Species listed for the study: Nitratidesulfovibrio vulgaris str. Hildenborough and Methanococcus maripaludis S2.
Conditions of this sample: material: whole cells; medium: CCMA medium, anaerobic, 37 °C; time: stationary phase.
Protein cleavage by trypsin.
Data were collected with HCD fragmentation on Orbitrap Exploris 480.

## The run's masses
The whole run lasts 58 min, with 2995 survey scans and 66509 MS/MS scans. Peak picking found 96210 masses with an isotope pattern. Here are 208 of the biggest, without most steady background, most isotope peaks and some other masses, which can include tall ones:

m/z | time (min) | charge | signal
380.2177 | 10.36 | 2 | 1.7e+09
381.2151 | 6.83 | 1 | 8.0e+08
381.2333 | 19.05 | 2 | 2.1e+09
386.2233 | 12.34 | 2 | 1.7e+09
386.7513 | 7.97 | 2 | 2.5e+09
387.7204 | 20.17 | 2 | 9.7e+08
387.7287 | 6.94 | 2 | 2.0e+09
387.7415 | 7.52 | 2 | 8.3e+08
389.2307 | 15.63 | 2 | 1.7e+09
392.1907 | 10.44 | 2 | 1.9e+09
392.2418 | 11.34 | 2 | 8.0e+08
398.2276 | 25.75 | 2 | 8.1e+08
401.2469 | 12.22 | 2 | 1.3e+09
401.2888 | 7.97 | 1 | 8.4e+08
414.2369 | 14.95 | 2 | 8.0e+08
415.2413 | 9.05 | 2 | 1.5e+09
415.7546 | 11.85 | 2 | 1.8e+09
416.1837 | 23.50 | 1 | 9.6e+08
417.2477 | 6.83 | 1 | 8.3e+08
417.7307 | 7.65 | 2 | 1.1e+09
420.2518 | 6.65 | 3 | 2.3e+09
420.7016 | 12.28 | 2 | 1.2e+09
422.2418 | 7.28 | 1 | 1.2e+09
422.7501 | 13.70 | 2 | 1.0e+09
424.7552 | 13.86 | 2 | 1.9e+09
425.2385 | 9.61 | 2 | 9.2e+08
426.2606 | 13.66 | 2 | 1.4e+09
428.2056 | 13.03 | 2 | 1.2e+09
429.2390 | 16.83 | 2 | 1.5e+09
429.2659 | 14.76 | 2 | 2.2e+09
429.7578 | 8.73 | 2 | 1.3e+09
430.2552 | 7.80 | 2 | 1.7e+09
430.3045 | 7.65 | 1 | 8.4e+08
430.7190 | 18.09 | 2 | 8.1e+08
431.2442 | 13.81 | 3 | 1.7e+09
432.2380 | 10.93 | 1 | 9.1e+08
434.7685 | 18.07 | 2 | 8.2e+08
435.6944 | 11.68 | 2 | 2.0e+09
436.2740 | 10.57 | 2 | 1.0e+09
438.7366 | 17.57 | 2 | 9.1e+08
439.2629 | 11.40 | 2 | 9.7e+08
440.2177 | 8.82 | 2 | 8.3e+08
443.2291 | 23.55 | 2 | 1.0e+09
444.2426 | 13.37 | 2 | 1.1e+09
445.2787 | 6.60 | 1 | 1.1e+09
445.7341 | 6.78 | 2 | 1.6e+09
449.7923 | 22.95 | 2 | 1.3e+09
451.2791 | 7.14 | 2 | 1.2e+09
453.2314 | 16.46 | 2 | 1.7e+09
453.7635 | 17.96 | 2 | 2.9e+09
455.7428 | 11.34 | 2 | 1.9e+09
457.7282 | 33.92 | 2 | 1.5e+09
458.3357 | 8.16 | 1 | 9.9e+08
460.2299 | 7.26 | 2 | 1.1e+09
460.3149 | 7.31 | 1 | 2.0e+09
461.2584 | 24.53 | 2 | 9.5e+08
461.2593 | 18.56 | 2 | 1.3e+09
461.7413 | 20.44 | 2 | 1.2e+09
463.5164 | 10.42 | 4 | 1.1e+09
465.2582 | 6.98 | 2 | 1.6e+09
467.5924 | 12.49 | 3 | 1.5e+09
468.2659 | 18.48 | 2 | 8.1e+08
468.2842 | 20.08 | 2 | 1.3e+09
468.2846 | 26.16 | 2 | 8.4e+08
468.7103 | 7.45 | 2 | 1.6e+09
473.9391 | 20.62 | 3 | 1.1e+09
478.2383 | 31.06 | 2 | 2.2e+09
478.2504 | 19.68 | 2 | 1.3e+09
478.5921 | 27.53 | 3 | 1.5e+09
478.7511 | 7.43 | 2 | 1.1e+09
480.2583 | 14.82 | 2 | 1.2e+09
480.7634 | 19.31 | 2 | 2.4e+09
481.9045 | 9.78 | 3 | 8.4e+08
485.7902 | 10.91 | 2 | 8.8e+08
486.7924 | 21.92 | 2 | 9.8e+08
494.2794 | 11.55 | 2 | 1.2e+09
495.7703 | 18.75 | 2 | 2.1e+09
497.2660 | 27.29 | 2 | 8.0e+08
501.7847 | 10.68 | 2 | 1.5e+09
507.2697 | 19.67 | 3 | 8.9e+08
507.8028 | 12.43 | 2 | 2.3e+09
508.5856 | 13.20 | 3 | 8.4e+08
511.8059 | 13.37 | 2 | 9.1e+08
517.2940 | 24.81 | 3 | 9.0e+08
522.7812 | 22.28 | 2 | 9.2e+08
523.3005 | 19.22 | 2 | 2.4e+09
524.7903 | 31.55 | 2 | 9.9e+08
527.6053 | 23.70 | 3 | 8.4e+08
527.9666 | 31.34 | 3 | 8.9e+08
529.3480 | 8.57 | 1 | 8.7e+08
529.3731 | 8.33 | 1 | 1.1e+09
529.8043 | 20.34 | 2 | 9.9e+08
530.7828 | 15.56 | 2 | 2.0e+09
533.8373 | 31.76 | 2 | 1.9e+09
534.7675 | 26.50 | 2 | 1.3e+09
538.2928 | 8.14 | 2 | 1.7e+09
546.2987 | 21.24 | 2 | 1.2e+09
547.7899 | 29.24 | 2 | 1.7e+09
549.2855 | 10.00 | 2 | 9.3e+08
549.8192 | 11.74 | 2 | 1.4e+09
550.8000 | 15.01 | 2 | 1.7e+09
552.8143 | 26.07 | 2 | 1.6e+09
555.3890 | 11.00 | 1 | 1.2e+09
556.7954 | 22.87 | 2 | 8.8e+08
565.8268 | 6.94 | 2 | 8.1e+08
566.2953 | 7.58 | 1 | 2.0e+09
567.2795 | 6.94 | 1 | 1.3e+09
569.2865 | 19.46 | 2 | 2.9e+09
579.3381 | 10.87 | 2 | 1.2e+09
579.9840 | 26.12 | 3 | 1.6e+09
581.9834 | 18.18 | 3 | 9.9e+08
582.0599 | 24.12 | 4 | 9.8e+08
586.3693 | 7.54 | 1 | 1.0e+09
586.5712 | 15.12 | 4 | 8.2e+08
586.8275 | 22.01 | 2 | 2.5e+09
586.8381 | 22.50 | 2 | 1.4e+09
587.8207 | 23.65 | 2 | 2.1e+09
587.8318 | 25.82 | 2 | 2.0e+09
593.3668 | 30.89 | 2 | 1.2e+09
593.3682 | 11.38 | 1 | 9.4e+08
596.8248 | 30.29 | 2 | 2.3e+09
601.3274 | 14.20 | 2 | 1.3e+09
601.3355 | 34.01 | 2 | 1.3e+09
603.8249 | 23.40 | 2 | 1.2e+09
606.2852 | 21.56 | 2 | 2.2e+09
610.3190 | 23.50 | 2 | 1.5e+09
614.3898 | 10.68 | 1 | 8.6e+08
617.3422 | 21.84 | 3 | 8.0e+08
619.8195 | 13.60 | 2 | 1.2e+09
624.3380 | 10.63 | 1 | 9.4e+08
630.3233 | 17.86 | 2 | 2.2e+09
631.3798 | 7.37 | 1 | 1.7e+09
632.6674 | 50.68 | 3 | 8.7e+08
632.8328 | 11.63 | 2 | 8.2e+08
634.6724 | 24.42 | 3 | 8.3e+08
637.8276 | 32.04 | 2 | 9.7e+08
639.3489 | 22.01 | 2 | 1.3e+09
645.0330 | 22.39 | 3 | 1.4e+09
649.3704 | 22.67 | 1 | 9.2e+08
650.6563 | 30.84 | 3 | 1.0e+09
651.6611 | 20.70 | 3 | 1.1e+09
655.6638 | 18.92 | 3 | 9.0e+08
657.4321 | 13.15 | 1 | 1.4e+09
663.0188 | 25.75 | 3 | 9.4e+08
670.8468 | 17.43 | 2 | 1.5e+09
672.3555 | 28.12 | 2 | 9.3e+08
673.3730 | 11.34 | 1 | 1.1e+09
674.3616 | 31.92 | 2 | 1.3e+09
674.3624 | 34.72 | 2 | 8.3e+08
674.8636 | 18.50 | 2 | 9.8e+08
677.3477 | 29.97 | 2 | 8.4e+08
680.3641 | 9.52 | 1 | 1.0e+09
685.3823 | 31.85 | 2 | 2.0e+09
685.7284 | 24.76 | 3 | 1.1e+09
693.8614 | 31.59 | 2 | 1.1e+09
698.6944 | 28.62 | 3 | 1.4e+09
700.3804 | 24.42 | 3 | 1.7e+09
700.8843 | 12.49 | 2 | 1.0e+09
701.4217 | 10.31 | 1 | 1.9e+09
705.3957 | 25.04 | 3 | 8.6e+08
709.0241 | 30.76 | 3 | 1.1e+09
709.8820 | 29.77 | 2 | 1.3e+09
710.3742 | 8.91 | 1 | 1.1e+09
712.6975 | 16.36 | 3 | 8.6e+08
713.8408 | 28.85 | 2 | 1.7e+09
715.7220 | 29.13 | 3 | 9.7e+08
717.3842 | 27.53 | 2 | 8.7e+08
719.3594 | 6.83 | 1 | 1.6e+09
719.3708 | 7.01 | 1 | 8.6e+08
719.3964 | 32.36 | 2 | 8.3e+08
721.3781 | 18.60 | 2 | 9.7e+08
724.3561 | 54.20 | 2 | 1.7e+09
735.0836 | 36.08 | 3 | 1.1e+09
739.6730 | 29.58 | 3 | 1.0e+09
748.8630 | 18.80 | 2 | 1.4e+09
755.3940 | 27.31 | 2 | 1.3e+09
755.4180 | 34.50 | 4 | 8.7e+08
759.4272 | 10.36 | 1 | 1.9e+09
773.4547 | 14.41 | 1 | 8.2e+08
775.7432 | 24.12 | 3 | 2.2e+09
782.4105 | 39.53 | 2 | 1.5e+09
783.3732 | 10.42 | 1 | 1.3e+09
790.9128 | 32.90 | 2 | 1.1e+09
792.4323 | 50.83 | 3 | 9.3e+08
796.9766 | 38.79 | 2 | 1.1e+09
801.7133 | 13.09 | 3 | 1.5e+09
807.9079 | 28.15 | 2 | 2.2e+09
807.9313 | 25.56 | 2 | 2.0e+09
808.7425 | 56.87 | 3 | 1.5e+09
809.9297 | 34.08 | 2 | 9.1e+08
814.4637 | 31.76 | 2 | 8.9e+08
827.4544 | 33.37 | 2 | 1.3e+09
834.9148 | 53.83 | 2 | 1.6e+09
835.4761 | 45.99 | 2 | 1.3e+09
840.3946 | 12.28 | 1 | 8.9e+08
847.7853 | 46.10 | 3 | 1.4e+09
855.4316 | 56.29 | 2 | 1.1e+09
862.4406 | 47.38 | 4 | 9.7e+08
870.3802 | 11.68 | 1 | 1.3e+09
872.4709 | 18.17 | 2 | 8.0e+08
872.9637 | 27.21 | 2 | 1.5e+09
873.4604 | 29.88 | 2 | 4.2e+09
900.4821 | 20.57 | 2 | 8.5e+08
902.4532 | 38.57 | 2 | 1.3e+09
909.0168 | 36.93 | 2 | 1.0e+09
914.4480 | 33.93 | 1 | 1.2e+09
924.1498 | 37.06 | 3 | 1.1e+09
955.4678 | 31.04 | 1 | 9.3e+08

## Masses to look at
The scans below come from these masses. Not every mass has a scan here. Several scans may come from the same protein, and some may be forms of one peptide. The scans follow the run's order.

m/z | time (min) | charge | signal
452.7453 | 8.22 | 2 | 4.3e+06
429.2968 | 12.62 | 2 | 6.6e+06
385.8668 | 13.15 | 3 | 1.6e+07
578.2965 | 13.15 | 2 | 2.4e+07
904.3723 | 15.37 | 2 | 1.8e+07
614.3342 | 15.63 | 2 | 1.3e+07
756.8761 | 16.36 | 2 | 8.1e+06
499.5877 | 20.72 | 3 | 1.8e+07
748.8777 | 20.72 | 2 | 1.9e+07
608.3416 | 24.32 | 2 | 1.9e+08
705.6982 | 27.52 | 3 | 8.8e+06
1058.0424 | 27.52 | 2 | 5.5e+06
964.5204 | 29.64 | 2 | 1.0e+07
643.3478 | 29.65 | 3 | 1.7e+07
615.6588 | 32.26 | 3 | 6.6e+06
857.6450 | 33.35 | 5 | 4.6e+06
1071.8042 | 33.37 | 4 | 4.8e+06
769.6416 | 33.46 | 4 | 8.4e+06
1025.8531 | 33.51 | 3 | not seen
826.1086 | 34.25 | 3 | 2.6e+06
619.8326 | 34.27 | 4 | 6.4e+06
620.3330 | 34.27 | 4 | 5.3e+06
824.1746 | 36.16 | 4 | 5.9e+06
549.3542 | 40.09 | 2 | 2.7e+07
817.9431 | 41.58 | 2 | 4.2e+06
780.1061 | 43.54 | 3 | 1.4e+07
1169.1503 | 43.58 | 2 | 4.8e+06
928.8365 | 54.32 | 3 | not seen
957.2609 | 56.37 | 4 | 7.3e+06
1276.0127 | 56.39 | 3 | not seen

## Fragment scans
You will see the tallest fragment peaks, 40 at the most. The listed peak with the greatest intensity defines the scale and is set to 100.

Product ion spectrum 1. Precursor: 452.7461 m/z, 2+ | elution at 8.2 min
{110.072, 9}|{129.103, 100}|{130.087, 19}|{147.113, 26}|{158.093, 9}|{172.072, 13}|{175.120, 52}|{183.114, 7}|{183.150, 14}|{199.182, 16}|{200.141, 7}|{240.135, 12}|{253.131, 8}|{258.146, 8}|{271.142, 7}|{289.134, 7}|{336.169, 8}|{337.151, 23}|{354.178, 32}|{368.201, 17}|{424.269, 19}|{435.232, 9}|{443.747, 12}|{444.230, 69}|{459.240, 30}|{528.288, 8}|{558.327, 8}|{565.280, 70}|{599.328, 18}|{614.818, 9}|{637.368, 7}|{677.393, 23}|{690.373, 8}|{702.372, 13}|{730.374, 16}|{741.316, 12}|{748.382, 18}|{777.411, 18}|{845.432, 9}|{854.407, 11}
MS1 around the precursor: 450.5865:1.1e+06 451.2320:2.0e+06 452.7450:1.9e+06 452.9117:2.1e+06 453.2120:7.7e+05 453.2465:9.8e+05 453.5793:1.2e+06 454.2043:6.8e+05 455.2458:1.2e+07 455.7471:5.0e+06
What each peak is:
- y1+, 175.120
- y7+, 748.382
- b5+, 528.288
- b6+, 599.328
- b7+, 730.374
- y1-NH3+, 158.093
- y2-NH3+, 289.134
- a7+, 702.372
- prec-NH3++, 444.230
Possible identities:
- RGNSIAMR 99%
Protein: RNA polymerase sigma factor SigA (rpoD, Q72B50, Nitratidesulfovibrio vulgaris)

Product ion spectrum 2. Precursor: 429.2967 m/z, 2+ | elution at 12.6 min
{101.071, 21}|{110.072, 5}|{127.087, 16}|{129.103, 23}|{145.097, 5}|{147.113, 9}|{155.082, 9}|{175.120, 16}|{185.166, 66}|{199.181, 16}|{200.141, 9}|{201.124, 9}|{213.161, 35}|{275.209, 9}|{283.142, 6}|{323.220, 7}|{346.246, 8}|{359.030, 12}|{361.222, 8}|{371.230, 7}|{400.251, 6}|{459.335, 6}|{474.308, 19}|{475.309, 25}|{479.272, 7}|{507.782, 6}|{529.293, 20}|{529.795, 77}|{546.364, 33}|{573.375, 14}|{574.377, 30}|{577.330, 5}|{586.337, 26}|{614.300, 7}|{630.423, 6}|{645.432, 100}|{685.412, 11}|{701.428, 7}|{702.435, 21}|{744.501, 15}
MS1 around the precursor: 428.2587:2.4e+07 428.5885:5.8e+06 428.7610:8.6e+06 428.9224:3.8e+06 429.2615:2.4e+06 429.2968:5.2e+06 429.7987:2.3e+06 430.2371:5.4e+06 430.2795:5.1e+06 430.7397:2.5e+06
What each peak is:
- y1+, 147.113
- y2+, 275.209
- y3+, 346.246
- y4+, 459.335
- y5+, 546.364
- y6+, 645.432
- y6++, 323.220
- y7+, 744.501
- b2+, 213.161
- y1-H2O+, 129.103
- a2+, 185.166
- internal VSIA, 371.230
Possible identities:
- LVVSIAKK 99%
Protein: RNA polymerase sigma factor SigA (rpoD, Q72B50, Nitratidesulfovibrio vulgaris)
Probable second peptide in the scan: GPQVIVSR (2+), giving b2+ 155.082, y1+ 175.120, b3+ 283.142, y3+ 361.222, y4+ 474.308, y5+ 573.375

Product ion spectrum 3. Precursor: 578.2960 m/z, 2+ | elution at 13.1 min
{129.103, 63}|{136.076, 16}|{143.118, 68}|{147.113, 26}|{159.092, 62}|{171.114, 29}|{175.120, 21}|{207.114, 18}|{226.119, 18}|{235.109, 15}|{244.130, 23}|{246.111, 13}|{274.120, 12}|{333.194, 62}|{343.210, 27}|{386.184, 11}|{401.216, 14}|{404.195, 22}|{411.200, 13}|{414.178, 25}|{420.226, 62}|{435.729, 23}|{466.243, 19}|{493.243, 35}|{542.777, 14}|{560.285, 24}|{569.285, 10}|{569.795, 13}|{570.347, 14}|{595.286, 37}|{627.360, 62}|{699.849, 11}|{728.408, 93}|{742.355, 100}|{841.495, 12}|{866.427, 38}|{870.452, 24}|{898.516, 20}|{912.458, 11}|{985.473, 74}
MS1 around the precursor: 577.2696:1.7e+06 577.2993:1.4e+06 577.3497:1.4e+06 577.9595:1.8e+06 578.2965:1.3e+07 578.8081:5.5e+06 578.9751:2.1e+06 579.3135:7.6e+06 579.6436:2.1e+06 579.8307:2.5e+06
What each peak is:
- y1+, 175.120
- y3+, 466.243
- y4+, 595.286
- y5+, 742.355
- y6+, 870.452
- y6++, 435.729
- y7+, 985.473
- y7++, 493.243
- y8++, 542.777
- b2+, 171.114
- a2+, 143.118
- prec-H2O++, 569.285
- Y immonium, 136.076
Possible identities:
- AVDKFEYQR 99%
Protein: RNA polymerase sigma factor SigA (rpoD, Q72B50, Nitratidesulfovibrio vulgaris)
Probable second peptide in the scan: GGGSGLTGGAVPAR (2+), giving y3+ 343.210, y7+ 627.360, y8+ 728.408, y9+ 841.495, y10+ 898.516

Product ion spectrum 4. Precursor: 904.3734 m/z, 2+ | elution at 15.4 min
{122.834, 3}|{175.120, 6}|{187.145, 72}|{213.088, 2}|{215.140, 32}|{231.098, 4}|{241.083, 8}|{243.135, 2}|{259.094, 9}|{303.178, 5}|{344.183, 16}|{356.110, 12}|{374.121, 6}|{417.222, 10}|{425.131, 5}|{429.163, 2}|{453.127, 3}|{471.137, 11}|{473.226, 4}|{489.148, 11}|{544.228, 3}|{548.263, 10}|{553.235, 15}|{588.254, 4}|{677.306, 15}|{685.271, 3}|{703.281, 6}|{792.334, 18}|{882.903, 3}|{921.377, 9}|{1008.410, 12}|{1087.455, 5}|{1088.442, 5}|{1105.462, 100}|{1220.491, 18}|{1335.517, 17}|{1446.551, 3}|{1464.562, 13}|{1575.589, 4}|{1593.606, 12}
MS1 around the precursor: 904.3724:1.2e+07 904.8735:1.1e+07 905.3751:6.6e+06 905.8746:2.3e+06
What each peak is:
- y1+, 175.120
- y2+, 303.178
- y3+, 417.222
- y4+, 548.263
- y5+, 677.306
- y6+, 792.334
- y7+, 921.377
- y8+, 1008.410
- y9+, 1105.462
- y9++, 553.235
- y10+, 1220.491
- y11+, 1335.517
- y12+, 1464.562
- y13+, 1593.606
- b2+, 215.140
- b3+, 344.183
- b4+, 473.226
- b5+, 588.254
- b6+, 703.281
- y9-H2O+, 1087.455
- y9-NH3+, 1088.442
- y9-H2O++, 544.228
- y12-H2O+, 1446.551
- y13-H2O+, 1575.589
- b6-H2O+, 685.271
- a2+, 187.145
- internal DP, 213.088
- internal EE-CO, 231.098
- internal EE-H2O, 241.083
- internal IE, 243.135
- internal EE, 259.094
- internal EED-H2O, 356.110
- internal EED, 374.121
- internal DPSE, 429.163
- internal EEDD, 489.148
Possible identities:
- TIEEDDPSEDEMNQR 99%
Protein: RNA polymerase sigma factor SigA (rpoD, Q72B50, Nitratidesulfovibrio vulgaris)

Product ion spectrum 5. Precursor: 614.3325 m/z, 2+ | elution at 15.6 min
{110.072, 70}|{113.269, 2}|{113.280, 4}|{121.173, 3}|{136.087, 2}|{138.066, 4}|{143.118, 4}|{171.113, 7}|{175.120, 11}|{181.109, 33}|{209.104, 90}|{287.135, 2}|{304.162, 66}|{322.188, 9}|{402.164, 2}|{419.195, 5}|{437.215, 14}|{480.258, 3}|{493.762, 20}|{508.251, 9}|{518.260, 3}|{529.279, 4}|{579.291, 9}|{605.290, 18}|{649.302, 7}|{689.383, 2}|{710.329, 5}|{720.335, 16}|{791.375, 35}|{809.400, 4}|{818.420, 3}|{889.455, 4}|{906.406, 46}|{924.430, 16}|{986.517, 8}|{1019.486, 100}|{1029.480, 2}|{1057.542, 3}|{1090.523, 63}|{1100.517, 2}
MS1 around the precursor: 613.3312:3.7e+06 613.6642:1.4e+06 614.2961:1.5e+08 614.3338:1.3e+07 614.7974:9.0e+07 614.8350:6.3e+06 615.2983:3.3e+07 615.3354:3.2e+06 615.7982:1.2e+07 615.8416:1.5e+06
What each peak is:
- y6+, 689.383
- y7+, 818.420
- y8+, 889.455
- y9+, 986.517
- y9++, 493.762
- y10+, 1057.542
- y10++, 529.279
- b2+, 171.113
- a2+, 143.118
Possible identities:
- AVAPAEEVVNTK 90%
Protein: RNA polymerase sigma factor SigA (rpoD, Q72B50, Nitratidesulfovibrio vulgaris)
Probable second peptide in the scan: HALDAAMVDER (2+), giving y1+ 175.120, b2+ 209.104, y2+ 304.162, b3+ 322.188, b4+ 437.215, b5+ 508.251, y4+ 518.260, b6+ 579.291, y5+ 649.302, b7+ 710.329, y6+ 720.335, y7+ 791.375, b8+ 809.400, b9+ 924.430, y9+ 1019.486, y10+ 1090.523

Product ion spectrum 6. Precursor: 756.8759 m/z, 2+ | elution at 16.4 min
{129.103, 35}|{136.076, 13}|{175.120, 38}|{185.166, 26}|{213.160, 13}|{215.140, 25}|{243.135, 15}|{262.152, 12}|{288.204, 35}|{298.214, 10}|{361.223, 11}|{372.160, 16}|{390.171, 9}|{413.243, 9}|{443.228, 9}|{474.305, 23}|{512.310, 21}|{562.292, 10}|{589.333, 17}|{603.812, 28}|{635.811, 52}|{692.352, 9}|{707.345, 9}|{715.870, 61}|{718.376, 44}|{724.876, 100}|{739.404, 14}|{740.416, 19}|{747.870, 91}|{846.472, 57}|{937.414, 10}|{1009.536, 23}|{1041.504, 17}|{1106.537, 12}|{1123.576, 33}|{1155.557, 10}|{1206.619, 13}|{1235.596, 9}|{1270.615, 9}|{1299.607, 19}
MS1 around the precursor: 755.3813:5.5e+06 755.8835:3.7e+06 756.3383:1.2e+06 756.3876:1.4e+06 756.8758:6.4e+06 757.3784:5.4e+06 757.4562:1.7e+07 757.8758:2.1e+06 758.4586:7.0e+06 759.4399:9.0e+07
What each peak is:
- y1+, 175.120
- y2+, 262.152
- y3+, 361.223
- y4+, 474.305
- y5+, 589.333
- y6+, 718.376
- y7+, 846.472
- y8+, 1009.536
- y9+, 1123.576
- y9++, 562.292
- y10+, 1270.615
- y10++, 635.811
- y11++, 692.352
- b2+, 243.135
- b3+, 390.171
- y10-CH4SO+, 1206.619
- y10-CH4SO++, 603.812
- b3-H2O+, 372.160
- a2+, 215.140
- prec-CH4SO++, 724.876
- prec-H2O++, 747.870
- internal IV-CO, 185.166
- internal IV, 213.160
- Y immonium, 136.076
Possible identities:
- EIM[Oxidation]NYKEDIVSR 99%
Protein: RNA polymerase sigma factor SigA (rpoD, Q72B50, Nitratidesulfovibrio vulgaris)

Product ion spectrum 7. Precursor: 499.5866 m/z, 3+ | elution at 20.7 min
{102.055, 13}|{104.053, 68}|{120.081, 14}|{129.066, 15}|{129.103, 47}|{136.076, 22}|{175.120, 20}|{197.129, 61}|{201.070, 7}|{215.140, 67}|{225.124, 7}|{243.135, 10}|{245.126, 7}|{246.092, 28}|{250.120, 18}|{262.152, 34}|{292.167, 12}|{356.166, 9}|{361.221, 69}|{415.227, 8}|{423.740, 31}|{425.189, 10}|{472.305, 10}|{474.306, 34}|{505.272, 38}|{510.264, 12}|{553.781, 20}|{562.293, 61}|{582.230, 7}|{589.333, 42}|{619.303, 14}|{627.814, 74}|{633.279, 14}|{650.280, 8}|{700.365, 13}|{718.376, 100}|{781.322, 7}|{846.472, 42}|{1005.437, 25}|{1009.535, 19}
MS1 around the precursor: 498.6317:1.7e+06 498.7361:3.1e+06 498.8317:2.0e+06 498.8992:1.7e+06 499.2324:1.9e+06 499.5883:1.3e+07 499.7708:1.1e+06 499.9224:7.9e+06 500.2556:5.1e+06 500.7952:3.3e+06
Against scan 6, this peptide measures about 16.00 Da lighter. Recurring here: that scan's y2+, y3+, y4+, y5+, y6+, y7+, y8+ and y9++. Moved by the same mass, divided by the ion's charge: that scan's y10++ to 627.814.
What each peak is:
- y1+, 175.120
- y2+, 262.152
- y3+, 361.221
- y4+, 474.306
- y5+, 589.333
- y6+, 718.376
- y7+, 846.472
- y7++, 423.740
- y8+, 1009.535
- y8++, 505.272
- y9++, 562.293
- y10++, 627.814
- b2+, 243.135
- y2-NH3+, 245.126
- y6-H2O+, 700.365
- y7-NH3++, 415.227
- y9-NH3++, 553.781
- y10-NH3++, 619.303
- b2-H2O+, 225.124
- b3-H2O+, 356.166
- b5-H2O+, 633.279
- b8-H2O+, 1005.437
- a1+, 102.055
- a2+, 215.140
- internal MN, 246.092
- internal YK, 292.167
- M immonium, 104.053
- Y immonium, 136.076
Possible identities:
- EIMNYKEDIVSR 99%
Protein: RNA polymerase sigma factor SigA (rpoD, Q72B50, Nitratidesulfovibrio vulgaris)

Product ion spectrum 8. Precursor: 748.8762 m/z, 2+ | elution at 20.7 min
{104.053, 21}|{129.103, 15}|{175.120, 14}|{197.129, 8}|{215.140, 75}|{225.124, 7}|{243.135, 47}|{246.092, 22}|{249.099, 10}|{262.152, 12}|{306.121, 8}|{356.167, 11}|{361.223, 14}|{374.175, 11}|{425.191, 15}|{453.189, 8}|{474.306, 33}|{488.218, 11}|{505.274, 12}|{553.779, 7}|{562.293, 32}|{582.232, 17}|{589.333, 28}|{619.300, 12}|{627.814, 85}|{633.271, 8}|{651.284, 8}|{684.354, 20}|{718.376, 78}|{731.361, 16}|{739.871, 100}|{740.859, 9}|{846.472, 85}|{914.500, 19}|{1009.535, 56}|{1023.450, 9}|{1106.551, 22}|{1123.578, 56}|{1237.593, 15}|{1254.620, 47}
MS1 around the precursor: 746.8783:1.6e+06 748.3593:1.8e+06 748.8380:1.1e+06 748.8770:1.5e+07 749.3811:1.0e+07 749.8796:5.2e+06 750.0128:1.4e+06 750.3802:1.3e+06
The same neutral mass as scan 7, in a different charge state and at about the same time. The peaks in common include that scan's y4+, y5+, y6+, y7+, y8+, y8++, y9++ and y10++.
What each peak is:
- y1+, 175.120
- y2+, 262.152
- y3+, 361.223
- y4+, 474.306
- y5+, 589.333
- y6+, 718.376
- y7+, 846.472
- y8+, 1009.535
- y8++, 505.274
- y9+, 1123.578
- y9++, 562.293
- y10+, 1254.620
- y10++, 627.814
- y11++, 684.354
- b2+, 243.135
- b3+, 374.175
- b4+, 488.218
- b5+, 651.284
- b8+, 1023.450
- y9-NH3+, 1106.551
- y9-NH3++, 553.779
- y10-NH3+, 1237.593
- y10-NH3++, 619.300
- b2-H2O+, 225.124
- b3-H2O+, 356.167
- b5-H2O+, 633.271
- a2+, 215.140
- prec-H2O++, 739.871
- internal MN, 246.092
- M immonium, 104.053
Possible identities:
- EIMNYKEDIVSR 99%
Protein: RNA polymerase sigma factor SigA (rpoD, Q72B50, Nitratidesulfovibrio vulgaris)

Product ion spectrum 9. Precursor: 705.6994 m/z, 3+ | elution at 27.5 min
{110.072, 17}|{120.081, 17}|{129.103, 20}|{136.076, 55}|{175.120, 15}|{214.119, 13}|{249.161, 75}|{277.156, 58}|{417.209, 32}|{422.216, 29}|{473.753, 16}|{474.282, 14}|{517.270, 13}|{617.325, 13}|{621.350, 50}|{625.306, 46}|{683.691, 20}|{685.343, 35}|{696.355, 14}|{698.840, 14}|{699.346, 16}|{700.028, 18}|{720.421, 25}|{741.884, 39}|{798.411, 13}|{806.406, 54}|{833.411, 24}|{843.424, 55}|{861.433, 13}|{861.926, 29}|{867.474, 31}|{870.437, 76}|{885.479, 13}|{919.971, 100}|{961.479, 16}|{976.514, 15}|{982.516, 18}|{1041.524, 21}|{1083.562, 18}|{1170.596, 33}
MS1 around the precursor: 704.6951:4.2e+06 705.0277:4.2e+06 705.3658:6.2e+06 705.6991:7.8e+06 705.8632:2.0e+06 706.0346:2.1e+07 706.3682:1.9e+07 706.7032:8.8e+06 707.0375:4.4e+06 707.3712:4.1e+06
What each peak is:
- y1+, 175.120
- y5+, 617.325
- y7+, 843.424
- y7++, 422.216
- y9+, 1041.524
- y12++, 685.343
- y13++, 741.884
- y14++, 806.406
- y15++, 870.437
- y16++, 919.971
- y17++, 976.514
- b2+, 277.156
- y15-H2O++, 861.433
- a2+, 249.161
- prec-NH3+++, 700.028
- Y immonium, 136.076
Possible identities:
- YLVQELGRDPTPEEIAER 99%
Protein: RNA polymerase sigma factor SigA (rpoD, Q72B50, Nitratidesulfovibrio vulgaris)

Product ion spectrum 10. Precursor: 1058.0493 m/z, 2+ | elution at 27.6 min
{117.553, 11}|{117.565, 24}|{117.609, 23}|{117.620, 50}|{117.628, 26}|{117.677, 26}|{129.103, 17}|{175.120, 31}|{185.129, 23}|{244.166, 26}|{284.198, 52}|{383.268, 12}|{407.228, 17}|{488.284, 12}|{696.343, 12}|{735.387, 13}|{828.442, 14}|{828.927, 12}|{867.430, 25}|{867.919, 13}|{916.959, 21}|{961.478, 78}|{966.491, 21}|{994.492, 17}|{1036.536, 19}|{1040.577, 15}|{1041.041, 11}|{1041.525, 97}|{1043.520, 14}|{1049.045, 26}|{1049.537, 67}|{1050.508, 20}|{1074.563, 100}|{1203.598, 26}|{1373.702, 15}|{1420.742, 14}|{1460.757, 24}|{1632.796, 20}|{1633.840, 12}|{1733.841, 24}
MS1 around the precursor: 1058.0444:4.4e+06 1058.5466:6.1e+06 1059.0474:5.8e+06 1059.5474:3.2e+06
What each peak is:
- y1+, 175.120
- y4+, 488.284
- y9+, 1041.525
- b9+, 1074.563
- prec-H2O++, 1049.045
- prec-NH3++, 1049.537
Possible identities:
- YLVQELGRDPTPEEIAER 60%
Protein: RNA polymerase sigma factor SigA (rpoD, Q72B50, Nitratidesulfovibrio vulgaris), if the peptide is right

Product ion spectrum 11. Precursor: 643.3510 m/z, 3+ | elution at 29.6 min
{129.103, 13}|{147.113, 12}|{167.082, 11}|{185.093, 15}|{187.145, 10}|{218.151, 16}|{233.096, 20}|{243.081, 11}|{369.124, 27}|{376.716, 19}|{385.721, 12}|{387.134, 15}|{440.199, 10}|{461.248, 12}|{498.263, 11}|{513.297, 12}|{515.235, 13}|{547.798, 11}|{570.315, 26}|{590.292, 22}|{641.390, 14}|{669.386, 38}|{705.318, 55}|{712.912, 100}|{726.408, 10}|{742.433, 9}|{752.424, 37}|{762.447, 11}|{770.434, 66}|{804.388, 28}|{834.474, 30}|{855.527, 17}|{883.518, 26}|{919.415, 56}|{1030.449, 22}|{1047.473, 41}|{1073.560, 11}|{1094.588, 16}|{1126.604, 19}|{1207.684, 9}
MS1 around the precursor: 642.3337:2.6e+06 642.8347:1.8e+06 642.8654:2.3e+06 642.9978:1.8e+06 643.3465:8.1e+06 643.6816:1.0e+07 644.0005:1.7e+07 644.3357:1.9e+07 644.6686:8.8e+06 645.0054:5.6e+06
What each peak is:
- y1+, 147.113
- y2+, 218.151
- y13++, 712.912
- y14++, 762.447
- y16++, 834.474
- y1-H2O+, 129.103
- y6-NH3+, 641.390
- b2-H2O+, 243.081
- b4-H2O+, 387.134
- a2+, 233.096
Possible identities:
- EMGSVPLLDRDGEVVIAK 90%
Protein: RNA polymerase sigma factor SigA (rpoD, Q72B50, Nitratidesulfovibrio vulgaris)

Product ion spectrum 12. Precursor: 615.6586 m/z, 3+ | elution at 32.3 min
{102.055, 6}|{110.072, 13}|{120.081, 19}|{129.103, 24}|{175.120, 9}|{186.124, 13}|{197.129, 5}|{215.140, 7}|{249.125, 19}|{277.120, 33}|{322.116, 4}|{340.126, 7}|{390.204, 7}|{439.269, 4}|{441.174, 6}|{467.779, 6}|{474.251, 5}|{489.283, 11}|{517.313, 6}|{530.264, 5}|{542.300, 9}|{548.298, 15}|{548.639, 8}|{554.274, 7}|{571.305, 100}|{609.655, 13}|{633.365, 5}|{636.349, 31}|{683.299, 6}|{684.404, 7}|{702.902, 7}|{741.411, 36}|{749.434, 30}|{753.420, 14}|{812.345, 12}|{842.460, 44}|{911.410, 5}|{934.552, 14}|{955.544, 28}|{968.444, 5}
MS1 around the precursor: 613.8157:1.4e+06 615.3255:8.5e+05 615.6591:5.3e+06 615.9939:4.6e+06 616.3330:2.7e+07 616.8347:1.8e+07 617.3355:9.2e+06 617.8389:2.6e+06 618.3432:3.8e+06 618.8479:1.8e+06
What each peak is:
- y1+, 175.120
- y4+, 489.283
- y5+, 636.349
- y6+, 749.434
- y7++, 439.269
- y8+, 934.552
- y8++, 467.779
- y9++, 517.313
- y12++, 702.902
- y13++, 753.420
- b3+, 340.126
- b4+, 441.174
- b6+, 683.299
- b7+, 812.345
- b8+, 911.410
- b9+, 968.444
- b3-H2O+, 322.116
- prec-H2O+++, 609.655
- E immonium, 102.055
- H immonium, 110.072
- F immonium, 120.081
Possible identities:
- SDHTLEEVGKLFNVTR 99%
Protein: RNA polymerase sigma factor SigA (rpoD, Q72B50, Nitratidesulfovibrio vulgaris)
Probable second peptide in the scan: FELTGIPPAMR (2+), giving b2+ 277.120, b3+ 390.204, y4+ 474.251, y5+ 571.305, y7+ 741.411, y8+ 842.460, y9+ 955.544

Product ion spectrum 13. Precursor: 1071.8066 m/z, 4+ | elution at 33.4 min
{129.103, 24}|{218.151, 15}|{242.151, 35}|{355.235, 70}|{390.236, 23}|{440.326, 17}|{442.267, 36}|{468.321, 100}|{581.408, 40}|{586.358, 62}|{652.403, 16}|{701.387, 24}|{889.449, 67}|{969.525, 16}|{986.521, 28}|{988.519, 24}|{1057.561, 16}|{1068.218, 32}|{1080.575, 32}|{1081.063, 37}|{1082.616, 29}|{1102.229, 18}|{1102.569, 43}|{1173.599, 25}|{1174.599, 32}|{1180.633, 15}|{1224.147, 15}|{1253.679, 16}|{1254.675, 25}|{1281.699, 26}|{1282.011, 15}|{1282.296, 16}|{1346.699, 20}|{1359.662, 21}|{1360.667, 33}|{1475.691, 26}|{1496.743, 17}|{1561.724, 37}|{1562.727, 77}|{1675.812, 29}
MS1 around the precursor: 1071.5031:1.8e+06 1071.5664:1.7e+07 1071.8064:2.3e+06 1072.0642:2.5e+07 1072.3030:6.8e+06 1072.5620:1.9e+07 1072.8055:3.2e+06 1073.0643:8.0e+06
What each peak is:
- y9+, 986.521
- y10+, 1057.561
- y20++, 1080.575
- y22++, 1180.633
- y23++, 1224.147
- y28++, 1496.743
- y30+++, 1068.218
- b4+, 442.267
- b6+, 652.403
- b10+, 1082.616
- y1-H2O+, 129.103
Possible identities:
- IAKEPISLETPIGDEEDSSLGDFIEDKKAVAPAEEVVNTK 90%
Protein: RNA polymerase sigma factor SigA (rpoD, Q72B50, Nitratidesulfovibrio vulgaris)
Probable second peptide in the scan: AAVILISDGEANVGMDPVTAAK (2+), giving y2+ 218.151, b3+ 242.151, b4+ 355.235, y4+ 390.236, b5+ 468.321, b6+ 581.408, y6+ 586.358, y7+ 701.387, y9+ 889.449, y10+ 988.519, y11+ 1102.569, y12+ 1173.599, b13+ 1253.679, y14+ 1359.662, y16+ 1561.724

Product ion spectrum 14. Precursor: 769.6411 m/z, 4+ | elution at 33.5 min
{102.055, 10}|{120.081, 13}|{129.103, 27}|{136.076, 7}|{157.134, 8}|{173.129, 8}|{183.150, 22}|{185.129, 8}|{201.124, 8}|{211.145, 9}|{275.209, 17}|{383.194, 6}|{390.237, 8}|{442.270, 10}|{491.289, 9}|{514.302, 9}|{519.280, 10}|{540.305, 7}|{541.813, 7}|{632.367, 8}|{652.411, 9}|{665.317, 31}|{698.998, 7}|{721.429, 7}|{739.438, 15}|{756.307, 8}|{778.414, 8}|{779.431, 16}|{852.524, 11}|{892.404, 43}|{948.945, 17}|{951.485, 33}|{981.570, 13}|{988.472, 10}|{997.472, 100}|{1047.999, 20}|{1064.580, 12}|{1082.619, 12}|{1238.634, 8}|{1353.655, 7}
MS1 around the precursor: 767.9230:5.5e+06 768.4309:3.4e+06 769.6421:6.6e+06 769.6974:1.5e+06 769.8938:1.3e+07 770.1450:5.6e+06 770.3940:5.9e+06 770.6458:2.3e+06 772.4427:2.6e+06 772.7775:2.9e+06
Against scan 13, the neutral mass is about 1208.66 Da lighter. Shared peaks include that scan's b4+, b6+ and b10+. Shifted by that mass, divided by the ion's charge: scan 13's y28++ to 892.404 (y16++ here), y30+++ to 665.317 (y18+++ here).
What each peak is:
- y2+, 275.209
- y3+, 390.237
- y4+, 519.280
- y5+, 632.367
- y6+, 779.431
- y8+, 951.485
- y9+, 1064.580
- y11+, 1238.634
- y12+, 1353.655
- y16++, 892.404
- y17++, 948.945
- y18++, 997.472
- y18+++, 665.317
- y19++, 1047.999
- y19+++, 698.998
- b2+, 185.129
- b4+, 442.270
- b6+, 652.411
- b7+, 739.438
- b8+, 852.524
- b9+, 981.570
- b9++, 491.289
- b10+, 1082.619
- b10++, 541.813
- y1-H2O+, 129.103
- y18-H2O++, 988.472
- b7-H2O+, 721.429
- a2+, 157.134
- internal IS-CO, 173.129
- internal PI-CO, 183.150
- internal IS, 201.124
- internal PI, 211.145
- internal PIGD, 383.194
- internal PISLE, 540.305
- E immonium, 102.055
- F immonium, 120.081
Possible identities:
- IAKEPISLETPIGDEEDSSLGDFIEDKK 99%
Protein: RNA polymerase sigma factor SigA (rpoD, Q72B50, Nitratidesulfovibrio vulgaris)

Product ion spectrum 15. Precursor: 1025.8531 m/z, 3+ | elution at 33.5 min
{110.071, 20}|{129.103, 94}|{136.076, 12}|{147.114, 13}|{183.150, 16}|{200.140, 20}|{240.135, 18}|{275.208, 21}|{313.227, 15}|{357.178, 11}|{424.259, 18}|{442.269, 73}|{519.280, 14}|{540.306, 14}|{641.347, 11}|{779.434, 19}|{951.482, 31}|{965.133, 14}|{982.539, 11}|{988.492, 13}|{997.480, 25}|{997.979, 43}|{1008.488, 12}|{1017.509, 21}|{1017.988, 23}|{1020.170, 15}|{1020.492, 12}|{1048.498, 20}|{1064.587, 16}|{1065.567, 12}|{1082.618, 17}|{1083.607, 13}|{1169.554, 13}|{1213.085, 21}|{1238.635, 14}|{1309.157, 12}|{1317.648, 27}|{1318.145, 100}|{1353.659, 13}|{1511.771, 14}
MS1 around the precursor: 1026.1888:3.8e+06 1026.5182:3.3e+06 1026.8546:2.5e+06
The same neutral mass as scan 14, at another charge and at about the same time. Recurring here: scan 14's b10+, y2+, y4+, y6+, y8+, y11+, y12+ and y18++.
What each peak is:
- y1+, 147.114
- y2+, 275.208
- y4+, 519.280
- y6+, 779.434
- y8+, 951.482
- y11+, 1238.635
- y12+, 1353.659
- y18++, 997.480
- y24++, 1317.648
- b3+, 313.227
- b4+, 442.269
- b10+, 1082.618
- y1-H2O+, 129.103
- b4-H2O+, 424.259
- b19-NH3++, 997.979
- prec-NH3+++, 1020.170
- internal AK, 200.140
- internal PISLE, 540.306
Possible identities:
- IAKEPISLETPIGDEEDSSLGDFIEDKK 90%
Protein: RNA polymerase sigma factor SigA (rpoD, Q72B50, Nitratidesulfovibrio vulgaris)

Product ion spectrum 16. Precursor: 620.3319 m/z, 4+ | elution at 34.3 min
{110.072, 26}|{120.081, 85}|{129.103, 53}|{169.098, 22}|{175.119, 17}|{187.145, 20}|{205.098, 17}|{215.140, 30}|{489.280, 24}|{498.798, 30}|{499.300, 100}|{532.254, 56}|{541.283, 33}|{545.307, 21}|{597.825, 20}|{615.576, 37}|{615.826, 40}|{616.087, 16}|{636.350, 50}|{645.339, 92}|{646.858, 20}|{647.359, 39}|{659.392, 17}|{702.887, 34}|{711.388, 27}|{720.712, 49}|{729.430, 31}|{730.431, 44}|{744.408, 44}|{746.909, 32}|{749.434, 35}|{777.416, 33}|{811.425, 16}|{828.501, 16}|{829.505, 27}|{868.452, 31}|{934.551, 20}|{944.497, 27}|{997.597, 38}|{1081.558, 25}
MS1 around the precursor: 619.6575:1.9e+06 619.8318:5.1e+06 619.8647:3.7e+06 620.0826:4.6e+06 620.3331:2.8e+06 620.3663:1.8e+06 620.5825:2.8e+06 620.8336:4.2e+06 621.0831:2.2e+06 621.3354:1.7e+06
What each peak is:
- y1+, 175.119
- y4+, 489.280
- y5+, 636.350
- y6+, 749.434
- y8+, 934.551
- b2+, 205.098
- prec-NH3++++, 615.576
- H immonium, 110.072
- F immonium, 120.081
- prec-NH3++++ M+1, 615.826
Possible identities:
- FGIGEKSDHTLEEVGKLFNVTR with an M+2 precursor 90%
Protein: RNA polymerase sigma factor SigA (rpoD, Q72B50, Nitratidesulfovibrio vulgaris)

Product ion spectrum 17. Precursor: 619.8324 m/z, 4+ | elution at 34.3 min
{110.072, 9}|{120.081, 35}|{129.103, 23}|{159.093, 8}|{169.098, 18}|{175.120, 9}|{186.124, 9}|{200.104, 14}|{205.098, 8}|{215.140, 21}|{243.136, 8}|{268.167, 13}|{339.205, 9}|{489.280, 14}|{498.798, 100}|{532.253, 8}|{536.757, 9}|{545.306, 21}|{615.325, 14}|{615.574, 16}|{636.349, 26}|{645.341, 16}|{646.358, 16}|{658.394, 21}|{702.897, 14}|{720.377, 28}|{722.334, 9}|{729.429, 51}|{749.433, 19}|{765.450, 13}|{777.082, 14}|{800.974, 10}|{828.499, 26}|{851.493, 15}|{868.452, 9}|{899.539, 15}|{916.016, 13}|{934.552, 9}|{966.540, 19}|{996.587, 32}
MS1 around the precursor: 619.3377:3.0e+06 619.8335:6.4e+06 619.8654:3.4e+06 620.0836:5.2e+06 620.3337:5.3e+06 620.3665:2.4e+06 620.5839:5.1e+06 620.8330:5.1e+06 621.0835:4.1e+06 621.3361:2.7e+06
Compared with scan 12, the neutral mass is about 631.35 Da heavier. Recurring here: scan 12's y1+, y4+, y5+, y6+, y8+ and y12++.
What each peak is:
- y1+, 175.120
- y4+, 489.280
- y5+, 636.349
- y6+, 749.433
- y8+, 934.552
- y11++, 646.358
- y12++, 702.897
- y19+++, 720.377
- y21+++, 777.082
- b2+, 205.098
- b10++, 536.757
- prec-H2O++++, 615.325
- prec-NH3++++, 615.574
- H immonium, 110.072
- F immonium, 120.081
Possible identities:
- FGIGEKSDHTLEEVGKLFNVTR 99%
Protein: RNA polymerase sigma factor SigA (rpoD, Q72B50, Nitratidesulfovibrio vulgaris)
Probable second peptide in the scan: ELPAVAILQER (2+), giving b2+ 243.136, y4+ 545.306, y5+ 658.394, y6+ 729.429, y7+ 828.499, y8+ 899.539, y9+ 996.587

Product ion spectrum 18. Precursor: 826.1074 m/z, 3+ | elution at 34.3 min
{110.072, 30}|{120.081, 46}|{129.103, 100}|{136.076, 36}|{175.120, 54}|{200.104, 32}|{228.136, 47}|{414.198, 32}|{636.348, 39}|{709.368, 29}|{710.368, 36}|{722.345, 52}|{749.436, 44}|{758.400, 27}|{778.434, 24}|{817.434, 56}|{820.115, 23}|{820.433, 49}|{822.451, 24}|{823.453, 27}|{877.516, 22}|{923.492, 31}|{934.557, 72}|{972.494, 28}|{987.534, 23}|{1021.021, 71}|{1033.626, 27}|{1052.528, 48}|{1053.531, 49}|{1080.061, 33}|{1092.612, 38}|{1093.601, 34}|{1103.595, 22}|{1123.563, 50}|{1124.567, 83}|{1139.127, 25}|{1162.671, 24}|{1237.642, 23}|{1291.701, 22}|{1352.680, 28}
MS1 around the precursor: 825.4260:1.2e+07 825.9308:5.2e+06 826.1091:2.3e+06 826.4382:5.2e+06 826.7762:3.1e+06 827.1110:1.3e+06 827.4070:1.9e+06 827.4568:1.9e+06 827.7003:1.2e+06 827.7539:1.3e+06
Same neutral mass as scan 17, in a different charge state and at about the same time. Recurring here: that scan's y1+, y5+, y6+ and y8+.
What each peak is:
- y1+, 175.120
- y5+, 636.348
- y6+, 749.436
- y7+, 877.516
- y8+, 934.557
- y9+, 1033.626
- y10+, 1162.671
- y11+, 1291.701
- y19++, 1080.061
- b13++, 722.345
- prec-H2O+++, 820.115
- prec-NH3+++, 820.433
- internal GIG, 228.136
- H immonium, 110.072
- F immonium, 120.081
Possible identities:
- FGIGEKSDHTLEEVGKLFNVTR 90%
Protein: RNA polymerase sigma factor SigA (rpoD, Q72B50, Nitratidesulfovibrio vulgaris)

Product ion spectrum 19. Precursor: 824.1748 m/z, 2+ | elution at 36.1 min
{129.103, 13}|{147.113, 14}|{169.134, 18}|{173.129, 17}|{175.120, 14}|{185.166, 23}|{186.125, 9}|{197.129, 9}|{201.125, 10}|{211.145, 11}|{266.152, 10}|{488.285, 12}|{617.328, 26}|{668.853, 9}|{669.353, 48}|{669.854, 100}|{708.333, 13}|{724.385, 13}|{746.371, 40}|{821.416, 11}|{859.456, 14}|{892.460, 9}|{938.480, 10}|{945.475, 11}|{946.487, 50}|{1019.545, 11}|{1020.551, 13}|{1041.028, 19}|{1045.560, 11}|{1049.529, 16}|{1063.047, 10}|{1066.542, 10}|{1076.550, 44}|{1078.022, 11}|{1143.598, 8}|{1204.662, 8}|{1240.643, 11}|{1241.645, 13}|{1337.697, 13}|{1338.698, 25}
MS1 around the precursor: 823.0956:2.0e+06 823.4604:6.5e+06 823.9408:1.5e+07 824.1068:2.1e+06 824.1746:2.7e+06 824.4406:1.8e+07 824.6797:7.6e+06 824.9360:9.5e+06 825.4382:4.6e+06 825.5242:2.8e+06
What each peak is: no ion series assigned
Possible identities: not identified
Several fragments fit a peptide of similar m/z: LVDDGAHILDIGAESSRPYAAPVSLEEELAR (4+), giving y1+ 175.120, y4+ 488.285, y5+ 617.328, b7+ 708.333, y6+ 746.371, b8+ 821.416, y7+ 859.456, y8+ 946.487, y9+ 1045.560, b10+ 1049.529

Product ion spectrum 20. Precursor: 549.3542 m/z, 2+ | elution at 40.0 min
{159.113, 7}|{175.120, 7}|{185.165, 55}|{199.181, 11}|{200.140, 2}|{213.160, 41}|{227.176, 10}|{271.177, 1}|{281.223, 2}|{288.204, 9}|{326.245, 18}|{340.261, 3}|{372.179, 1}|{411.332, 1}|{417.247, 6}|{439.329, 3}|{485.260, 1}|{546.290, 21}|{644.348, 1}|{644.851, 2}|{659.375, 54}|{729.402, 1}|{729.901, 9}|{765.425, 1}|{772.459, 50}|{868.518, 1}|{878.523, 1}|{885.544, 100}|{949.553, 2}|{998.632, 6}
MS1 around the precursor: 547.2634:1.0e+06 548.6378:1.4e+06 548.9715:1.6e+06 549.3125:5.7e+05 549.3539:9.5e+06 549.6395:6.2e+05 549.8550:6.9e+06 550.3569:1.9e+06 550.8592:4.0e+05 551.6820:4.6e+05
What each peak is:
- y1+, 175.120
- y2+, 288.204
- y3+, 417.247
- y4+, 546.290
- y5+, 659.375
- y6+, 772.459
- y7+, 885.544
- y8+, 998.632
- b2+, 213.160
- b3+, 326.245
- b4+, 439.329
- y2-NH3+, 271.177
- y7-NH3+, 868.518
- a2+, 185.165
- a4+, 411.332
- internal IL-CO, 199.181
- internal IL, 227.176
- internal ILL, 340.261
- internal LEE, 372.179
- internal LLEE, 485.260
Possible identities:
- VILLLEEIR 99%
Protein: RNA polymerase sigma factor SigA (rpoD, Q72B50, Nitratidesulfovibrio vulgaris)

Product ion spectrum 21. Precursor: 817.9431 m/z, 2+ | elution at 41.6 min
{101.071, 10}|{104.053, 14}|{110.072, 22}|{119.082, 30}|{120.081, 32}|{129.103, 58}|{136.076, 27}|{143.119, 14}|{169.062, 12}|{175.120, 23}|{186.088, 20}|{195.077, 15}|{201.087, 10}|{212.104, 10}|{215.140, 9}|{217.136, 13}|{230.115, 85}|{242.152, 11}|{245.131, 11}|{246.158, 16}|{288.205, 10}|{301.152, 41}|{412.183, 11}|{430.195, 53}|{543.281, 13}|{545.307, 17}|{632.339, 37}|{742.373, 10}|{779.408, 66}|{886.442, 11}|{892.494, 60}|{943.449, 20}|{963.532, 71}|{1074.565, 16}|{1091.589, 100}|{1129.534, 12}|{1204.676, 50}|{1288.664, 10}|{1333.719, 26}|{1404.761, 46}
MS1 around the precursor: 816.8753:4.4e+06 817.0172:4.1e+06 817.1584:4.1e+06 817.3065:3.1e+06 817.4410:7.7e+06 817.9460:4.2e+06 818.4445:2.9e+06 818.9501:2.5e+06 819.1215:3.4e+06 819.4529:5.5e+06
What each peak is:
- y1+, 175.120
- y2+, 246.158
- y5+, 545.307
- y6+, 632.339
- y7+, 779.408
- y8+, 892.494
- y9+, 963.532
- y10+, 1091.589
- y11+, 1204.676
- y12+, 1333.719
- y13+, 1404.761
- b2+, 230.115
- b3+, 301.152
- b4+, 430.195
- b5+, 543.281
- b7+, 742.373
- y10-NH3+, 1074.565
- b2-H2O+, 212.104
- b4-H2O+, 412.183
- internal AE, 201.087
- internal IQ, 242.152
- Q immonium, 101.071
- F immonium, 120.081
Possible identities:
- TQAEIQALFSGLEAR with an M+1 precursor 99%
Protein: RNA polymerase sigma factor SigA (rpoD, Q72B50, Nitratidesulfovibrio vulgaris)

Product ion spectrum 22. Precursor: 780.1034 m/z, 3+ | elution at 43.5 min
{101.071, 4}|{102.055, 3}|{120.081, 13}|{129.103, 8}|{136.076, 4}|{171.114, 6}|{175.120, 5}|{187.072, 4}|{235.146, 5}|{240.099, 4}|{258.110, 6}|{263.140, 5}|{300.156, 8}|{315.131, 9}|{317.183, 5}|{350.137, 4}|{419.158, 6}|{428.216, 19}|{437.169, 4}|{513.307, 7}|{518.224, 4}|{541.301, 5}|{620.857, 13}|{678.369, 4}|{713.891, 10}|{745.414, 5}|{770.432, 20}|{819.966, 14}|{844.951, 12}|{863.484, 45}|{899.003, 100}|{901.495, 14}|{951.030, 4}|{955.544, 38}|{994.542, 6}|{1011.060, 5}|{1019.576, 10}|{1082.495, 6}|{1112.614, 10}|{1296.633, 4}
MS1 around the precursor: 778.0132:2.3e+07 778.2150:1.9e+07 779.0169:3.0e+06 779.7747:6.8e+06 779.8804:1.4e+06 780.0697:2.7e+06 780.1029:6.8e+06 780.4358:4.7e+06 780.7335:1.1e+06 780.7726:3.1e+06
What each peak is:
- y1+, 175.120
- y10++, 620.857
- y11++, 678.369
- y12++, 713.891
- y13++, 770.432
- y14++, 819.966
- y15++, 863.484
- y16++, 899.003
- y17++, 955.544
- y18++, 1019.576
- y20++, 1112.614
- b2+, 171.114
- b3+, 300.156
- b4+, 428.216
- b5+, 541.301
- y18-NH3++, 1011.060
- a5+, 513.307
- internal GE, 187.072
- internal EQ-H2O, 240.099
- internal EQ, 258.110
- internal GEQ, 315.131
- Q immonium, 101.071
- E immonium, 102.055
Possible identities:
- LGEQIASVLADLTPREEQVLR with an M+1 precursor 99%
Protein: RNA polymerase sigma factor SigA (rpoD, Q72B50, Nitratidesulfovibrio vulgaris)

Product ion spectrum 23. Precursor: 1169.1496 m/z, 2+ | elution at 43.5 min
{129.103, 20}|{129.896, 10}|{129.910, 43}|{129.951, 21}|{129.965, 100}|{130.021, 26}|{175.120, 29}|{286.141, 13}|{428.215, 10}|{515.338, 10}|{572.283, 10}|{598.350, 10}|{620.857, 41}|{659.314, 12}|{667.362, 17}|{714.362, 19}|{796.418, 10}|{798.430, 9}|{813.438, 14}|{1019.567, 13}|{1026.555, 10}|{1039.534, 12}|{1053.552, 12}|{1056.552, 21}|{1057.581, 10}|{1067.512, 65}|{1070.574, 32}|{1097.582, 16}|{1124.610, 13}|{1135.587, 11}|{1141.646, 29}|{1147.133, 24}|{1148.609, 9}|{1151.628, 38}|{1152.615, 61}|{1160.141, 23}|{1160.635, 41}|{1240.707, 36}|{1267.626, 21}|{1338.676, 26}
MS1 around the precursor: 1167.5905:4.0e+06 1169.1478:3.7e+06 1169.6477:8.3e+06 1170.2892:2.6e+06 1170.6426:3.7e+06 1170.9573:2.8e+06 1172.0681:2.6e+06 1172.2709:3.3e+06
What each peak is:
- y1+, 175.120
- y4+, 515.338
- y8+, 1026.555
- y10+, 1240.707
- y10++, 620.857
- y18++, 1019.567
- b4+, 428.215
- b8+, 798.430
- b11+, 1097.582
- prec-H2O++, 1160.141
- prec-NH3++, 1160.635
Possible identities:
- LGEQIASVLADLTPREEQVLR 90%
Protein: RNA polymerase sigma factor SigA (rpoD, Q72B50, Nitratidesulfovibrio vulgaris)

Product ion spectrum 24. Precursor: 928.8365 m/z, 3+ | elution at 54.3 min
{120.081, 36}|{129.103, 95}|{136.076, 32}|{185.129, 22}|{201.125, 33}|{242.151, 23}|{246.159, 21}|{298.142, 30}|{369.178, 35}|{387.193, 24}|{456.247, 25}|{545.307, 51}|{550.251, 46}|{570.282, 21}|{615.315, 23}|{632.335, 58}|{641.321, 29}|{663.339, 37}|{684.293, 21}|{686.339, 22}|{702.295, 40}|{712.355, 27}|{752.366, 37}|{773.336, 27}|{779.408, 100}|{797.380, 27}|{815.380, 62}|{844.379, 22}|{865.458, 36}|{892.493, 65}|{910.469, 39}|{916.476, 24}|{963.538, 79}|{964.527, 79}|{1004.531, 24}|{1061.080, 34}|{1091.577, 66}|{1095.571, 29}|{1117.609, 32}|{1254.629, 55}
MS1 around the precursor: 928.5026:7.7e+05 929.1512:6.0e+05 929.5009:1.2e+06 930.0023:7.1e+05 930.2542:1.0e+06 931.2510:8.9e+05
What each peak is:
- y2+, 246.159
- y5+, 545.307
- y6+, 632.335
- y7+, 779.408
- y8+, 892.493
- y9+, 963.538
- y10+, 1091.577
- y17++, 910.469
- y19++, 1004.531
- y20++, 1061.080
- y21++, 1117.609
- b4+, 387.193
- b5+, 550.251
- b6+, 663.339
- y6-NH3+, 615.315
- b3-H2O+, 298.142
- b4-H2O+, 369.178
- a2+, 201.125
- internal AL, 185.129
- internal IQ, 242.151
- F immonium, 120.081
- Y immonium, 136.076
Possible identities:
- DLSAYILSTGKTQ[Deamidated]AEIQALFSGLEAR with an M+1 precursor 70%
- DLSAYILSTGKTQAEIQALFSGLEAR with an M+2 precursor 15%
The extra dalton could be deamidation or an isotope peak.
Protein: RNA polymerase sigma factor SigA (rpoD, Q72B50, Nitratidesulfovibrio vulgaris)

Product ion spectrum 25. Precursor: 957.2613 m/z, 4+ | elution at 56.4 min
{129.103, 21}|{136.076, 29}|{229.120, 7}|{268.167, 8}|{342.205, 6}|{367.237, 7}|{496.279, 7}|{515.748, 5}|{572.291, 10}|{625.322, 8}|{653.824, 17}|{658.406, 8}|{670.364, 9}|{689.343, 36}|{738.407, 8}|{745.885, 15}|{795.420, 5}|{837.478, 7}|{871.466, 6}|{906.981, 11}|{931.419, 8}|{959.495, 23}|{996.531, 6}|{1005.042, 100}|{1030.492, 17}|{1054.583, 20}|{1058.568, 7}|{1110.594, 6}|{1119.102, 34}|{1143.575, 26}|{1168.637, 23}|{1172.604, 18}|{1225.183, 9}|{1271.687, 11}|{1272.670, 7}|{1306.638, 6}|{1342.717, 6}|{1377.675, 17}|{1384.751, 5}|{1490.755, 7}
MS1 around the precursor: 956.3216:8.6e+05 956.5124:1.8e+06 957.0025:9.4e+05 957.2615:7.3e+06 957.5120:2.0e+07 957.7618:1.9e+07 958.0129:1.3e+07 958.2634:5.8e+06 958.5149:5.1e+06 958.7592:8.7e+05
What each peak is:
- y5+, 658.406
- y8+, 959.495
- y9+, 1058.568
- y10+, 1172.604
- y11+, 1271.687
- y12+, 1384.751
- y15++, 871.466
- y16++, 906.981
- y18++, 1005.042
- y18+++, 670.364
- y19++, 1054.583
- y20++, 1119.102
- y21++, 1168.637
- y22++, 1225.183
- b8+, 931.419
- b9+, 1030.492
- b9++, 515.748
- b10+, 1143.575
- b10++, 572.291
- b11+, 1306.638
- b11++, 653.824
- b12+, 1377.675
- b12++, 689.343
- b13+, 1490.755
- b13++, 745.885
- b14++, 795.420
- y18-NH3++, 996.531
- y20-NH3++, 1110.594
- internal VE, 229.120
- internal PVA, 268.167
- internal LVE, 342.205
- internal VPVA, 367.237
- internal PVAVE, 496.279
- internal PVAVEE, 625.322
- Y immonium, 136.076
Possible identities:
- KIEMGEQDVLYALVEVPVAVEELVNVGEDLKQNR 99%
Protein: RNA polymerase sigma factor SigA (rpoD, Q72B50, Nitratidesulfovibrio vulgaris)

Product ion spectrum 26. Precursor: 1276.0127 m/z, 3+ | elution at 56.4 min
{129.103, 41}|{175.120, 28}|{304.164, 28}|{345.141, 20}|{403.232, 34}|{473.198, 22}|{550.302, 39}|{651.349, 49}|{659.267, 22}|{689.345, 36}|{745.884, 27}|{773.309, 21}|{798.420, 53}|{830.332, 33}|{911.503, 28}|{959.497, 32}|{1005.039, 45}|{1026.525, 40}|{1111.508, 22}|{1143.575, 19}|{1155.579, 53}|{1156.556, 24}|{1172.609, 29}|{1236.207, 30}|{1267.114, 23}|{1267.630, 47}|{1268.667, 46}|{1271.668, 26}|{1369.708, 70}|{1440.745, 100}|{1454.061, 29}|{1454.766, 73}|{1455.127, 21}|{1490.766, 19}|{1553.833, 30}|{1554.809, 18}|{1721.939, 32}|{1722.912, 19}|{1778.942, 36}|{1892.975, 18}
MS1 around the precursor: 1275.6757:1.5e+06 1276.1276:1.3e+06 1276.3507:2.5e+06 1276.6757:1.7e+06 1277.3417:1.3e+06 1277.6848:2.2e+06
Same neutral mass as scan 25, in a different charge state and at about the same time. Recurring here: that scan's b10+, b12++, b13+, b13++, y8+, y10+, y11+ and y18++.
What each peak is:
- y1+, 175.120
- y8+, 959.497
- y10+, 1172.609
- y11+, 1271.668
- y18++, 1005.039
- b10+, 1143.575
- b12++, 689.345
- b13+, 1490.766
- b13++, 745.884
- y10-NH3+, 1155.579
Possible identities:
- KIEMGEQDVLYALVEVPVAVEELVNVGEDLKQNR 60%
Protein: RNA polymerase sigma factor SigA (rpoD, Q72B50, Nitratidesulfovibrio vulgaris), if the peptide is right
Probable second peptide in the scan: DTGAQGENGPALATLEDLFTFVER (2+), giving y2+ 304.164, b4+ 345.141, y3+ 403.232, y4+ 550.302, y5+ 651.349, b7+ 659.267, b8+ 773.309, y6+ 798.420, b9+ 830.332, y7+ 911.503, y8+ 1026.525, b12+ 1111.508, y10+ 1268.667, y11+ 1369.708, y12+ 1440.745, y13+ 1553.833, y16+ 1778.942, y17+ 1892.975

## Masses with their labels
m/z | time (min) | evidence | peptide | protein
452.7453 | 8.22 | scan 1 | RGNSIAMR | rpoD
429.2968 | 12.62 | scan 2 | LVVSIAKK | rpoD
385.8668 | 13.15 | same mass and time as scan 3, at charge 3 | AVDKFEYQR | rpoD
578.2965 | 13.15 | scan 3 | AVDKFEYQR | rpoD
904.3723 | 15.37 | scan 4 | TIEEDDPSEDEMNQR | rpoD
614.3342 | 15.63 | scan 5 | AVAPAEEVVNTK | rpoD
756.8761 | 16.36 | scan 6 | EIM[Oxidation]NYKEDIVSR | rpoD
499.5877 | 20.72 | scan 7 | EIMNYKEDIVSR | rpoD
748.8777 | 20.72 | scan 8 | EIMNYKEDIVSR | rpoD
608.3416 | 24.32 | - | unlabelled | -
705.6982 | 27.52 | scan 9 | YLVQELGRDPTPEEIAER | rpoD
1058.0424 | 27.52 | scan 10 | YLVQELGRDPTPEEIAER (uncertain) | rpoD, if the peptide is right
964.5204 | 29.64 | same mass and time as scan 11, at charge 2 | EMGSVPLLDRDGEVVIAK | rpoD
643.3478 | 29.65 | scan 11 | EMGSVPLLDRDGEVVIAK | rpoD
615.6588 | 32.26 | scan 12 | SDHTLEEVGKLFNVTR | rpoD
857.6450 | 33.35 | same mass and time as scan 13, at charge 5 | IAKEPISLETPIGDEEDSSLGDFIEDKKAVAPAEEVVNTK | rpoD
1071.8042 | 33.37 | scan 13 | IAKEPISLETPIGDEEDSSLGDFIEDKKAVAPAEEVVNTK | rpoD
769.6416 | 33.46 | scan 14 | IAKEPISLETPIGDEEDSSLGDFIEDKK | rpoD
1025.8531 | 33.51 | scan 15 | IAKEPISLETPIGDEEDSSLGDFIEDKK | rpoD
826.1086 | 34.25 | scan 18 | FGIGEKSDHTLEEVGKLFNVTR | rpoD
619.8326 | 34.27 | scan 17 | FGIGEKSDHTLEEVGKLFNVTR | rpoD
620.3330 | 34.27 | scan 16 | FGIGEKSDHTLEEVGKLFNVTR with an M+2 precursor | rpoD
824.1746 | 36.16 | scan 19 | unlabelled | -
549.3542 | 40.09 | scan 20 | VILLLEEIR | rpoD
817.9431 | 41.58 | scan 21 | TQAEIQALFSGLEAR with an M+1 precursor | rpoD
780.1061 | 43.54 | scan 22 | LGEQIASVLADLTPREEQVLR with an M+1 precursor | rpoD
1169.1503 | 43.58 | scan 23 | LGEQIASVLADLTPREEQVLR | rpoD
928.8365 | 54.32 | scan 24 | DLSAYILSTGKTQ[Deamidated]AEIQALFSGLEAR with an M+1 precursor (uncertain) | rpoD
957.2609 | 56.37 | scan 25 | KIEMGEQDVLYALVEVPVAVEELVNVGEDLKQNR | rpoD
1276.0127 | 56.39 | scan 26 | KIEMGEQDVLYALVEVPVAVEELVNVGEDLKQNR (uncertain) | rpoD, if the peptide is right

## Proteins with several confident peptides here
- Scans 1, 2, 3, 4, 5, 6, 7, 8, 9, 11, 12, 13, 14, 15, 16, 17, 18, 20, 21, 22, 23, 24 and 25: 17 peptides of RNA polymerase sigma factor SigA (rpoD, Q72B50, Nitratidesulfovibrio vulgaris). These scans cover residues 108-159, 168-182, 185-193, 222-233, 264-289, 344-351, 363-370, 392-400, 446-463, 477-537 and 540-561 of its 590 residues. Scans 10 and 26 may belong here too.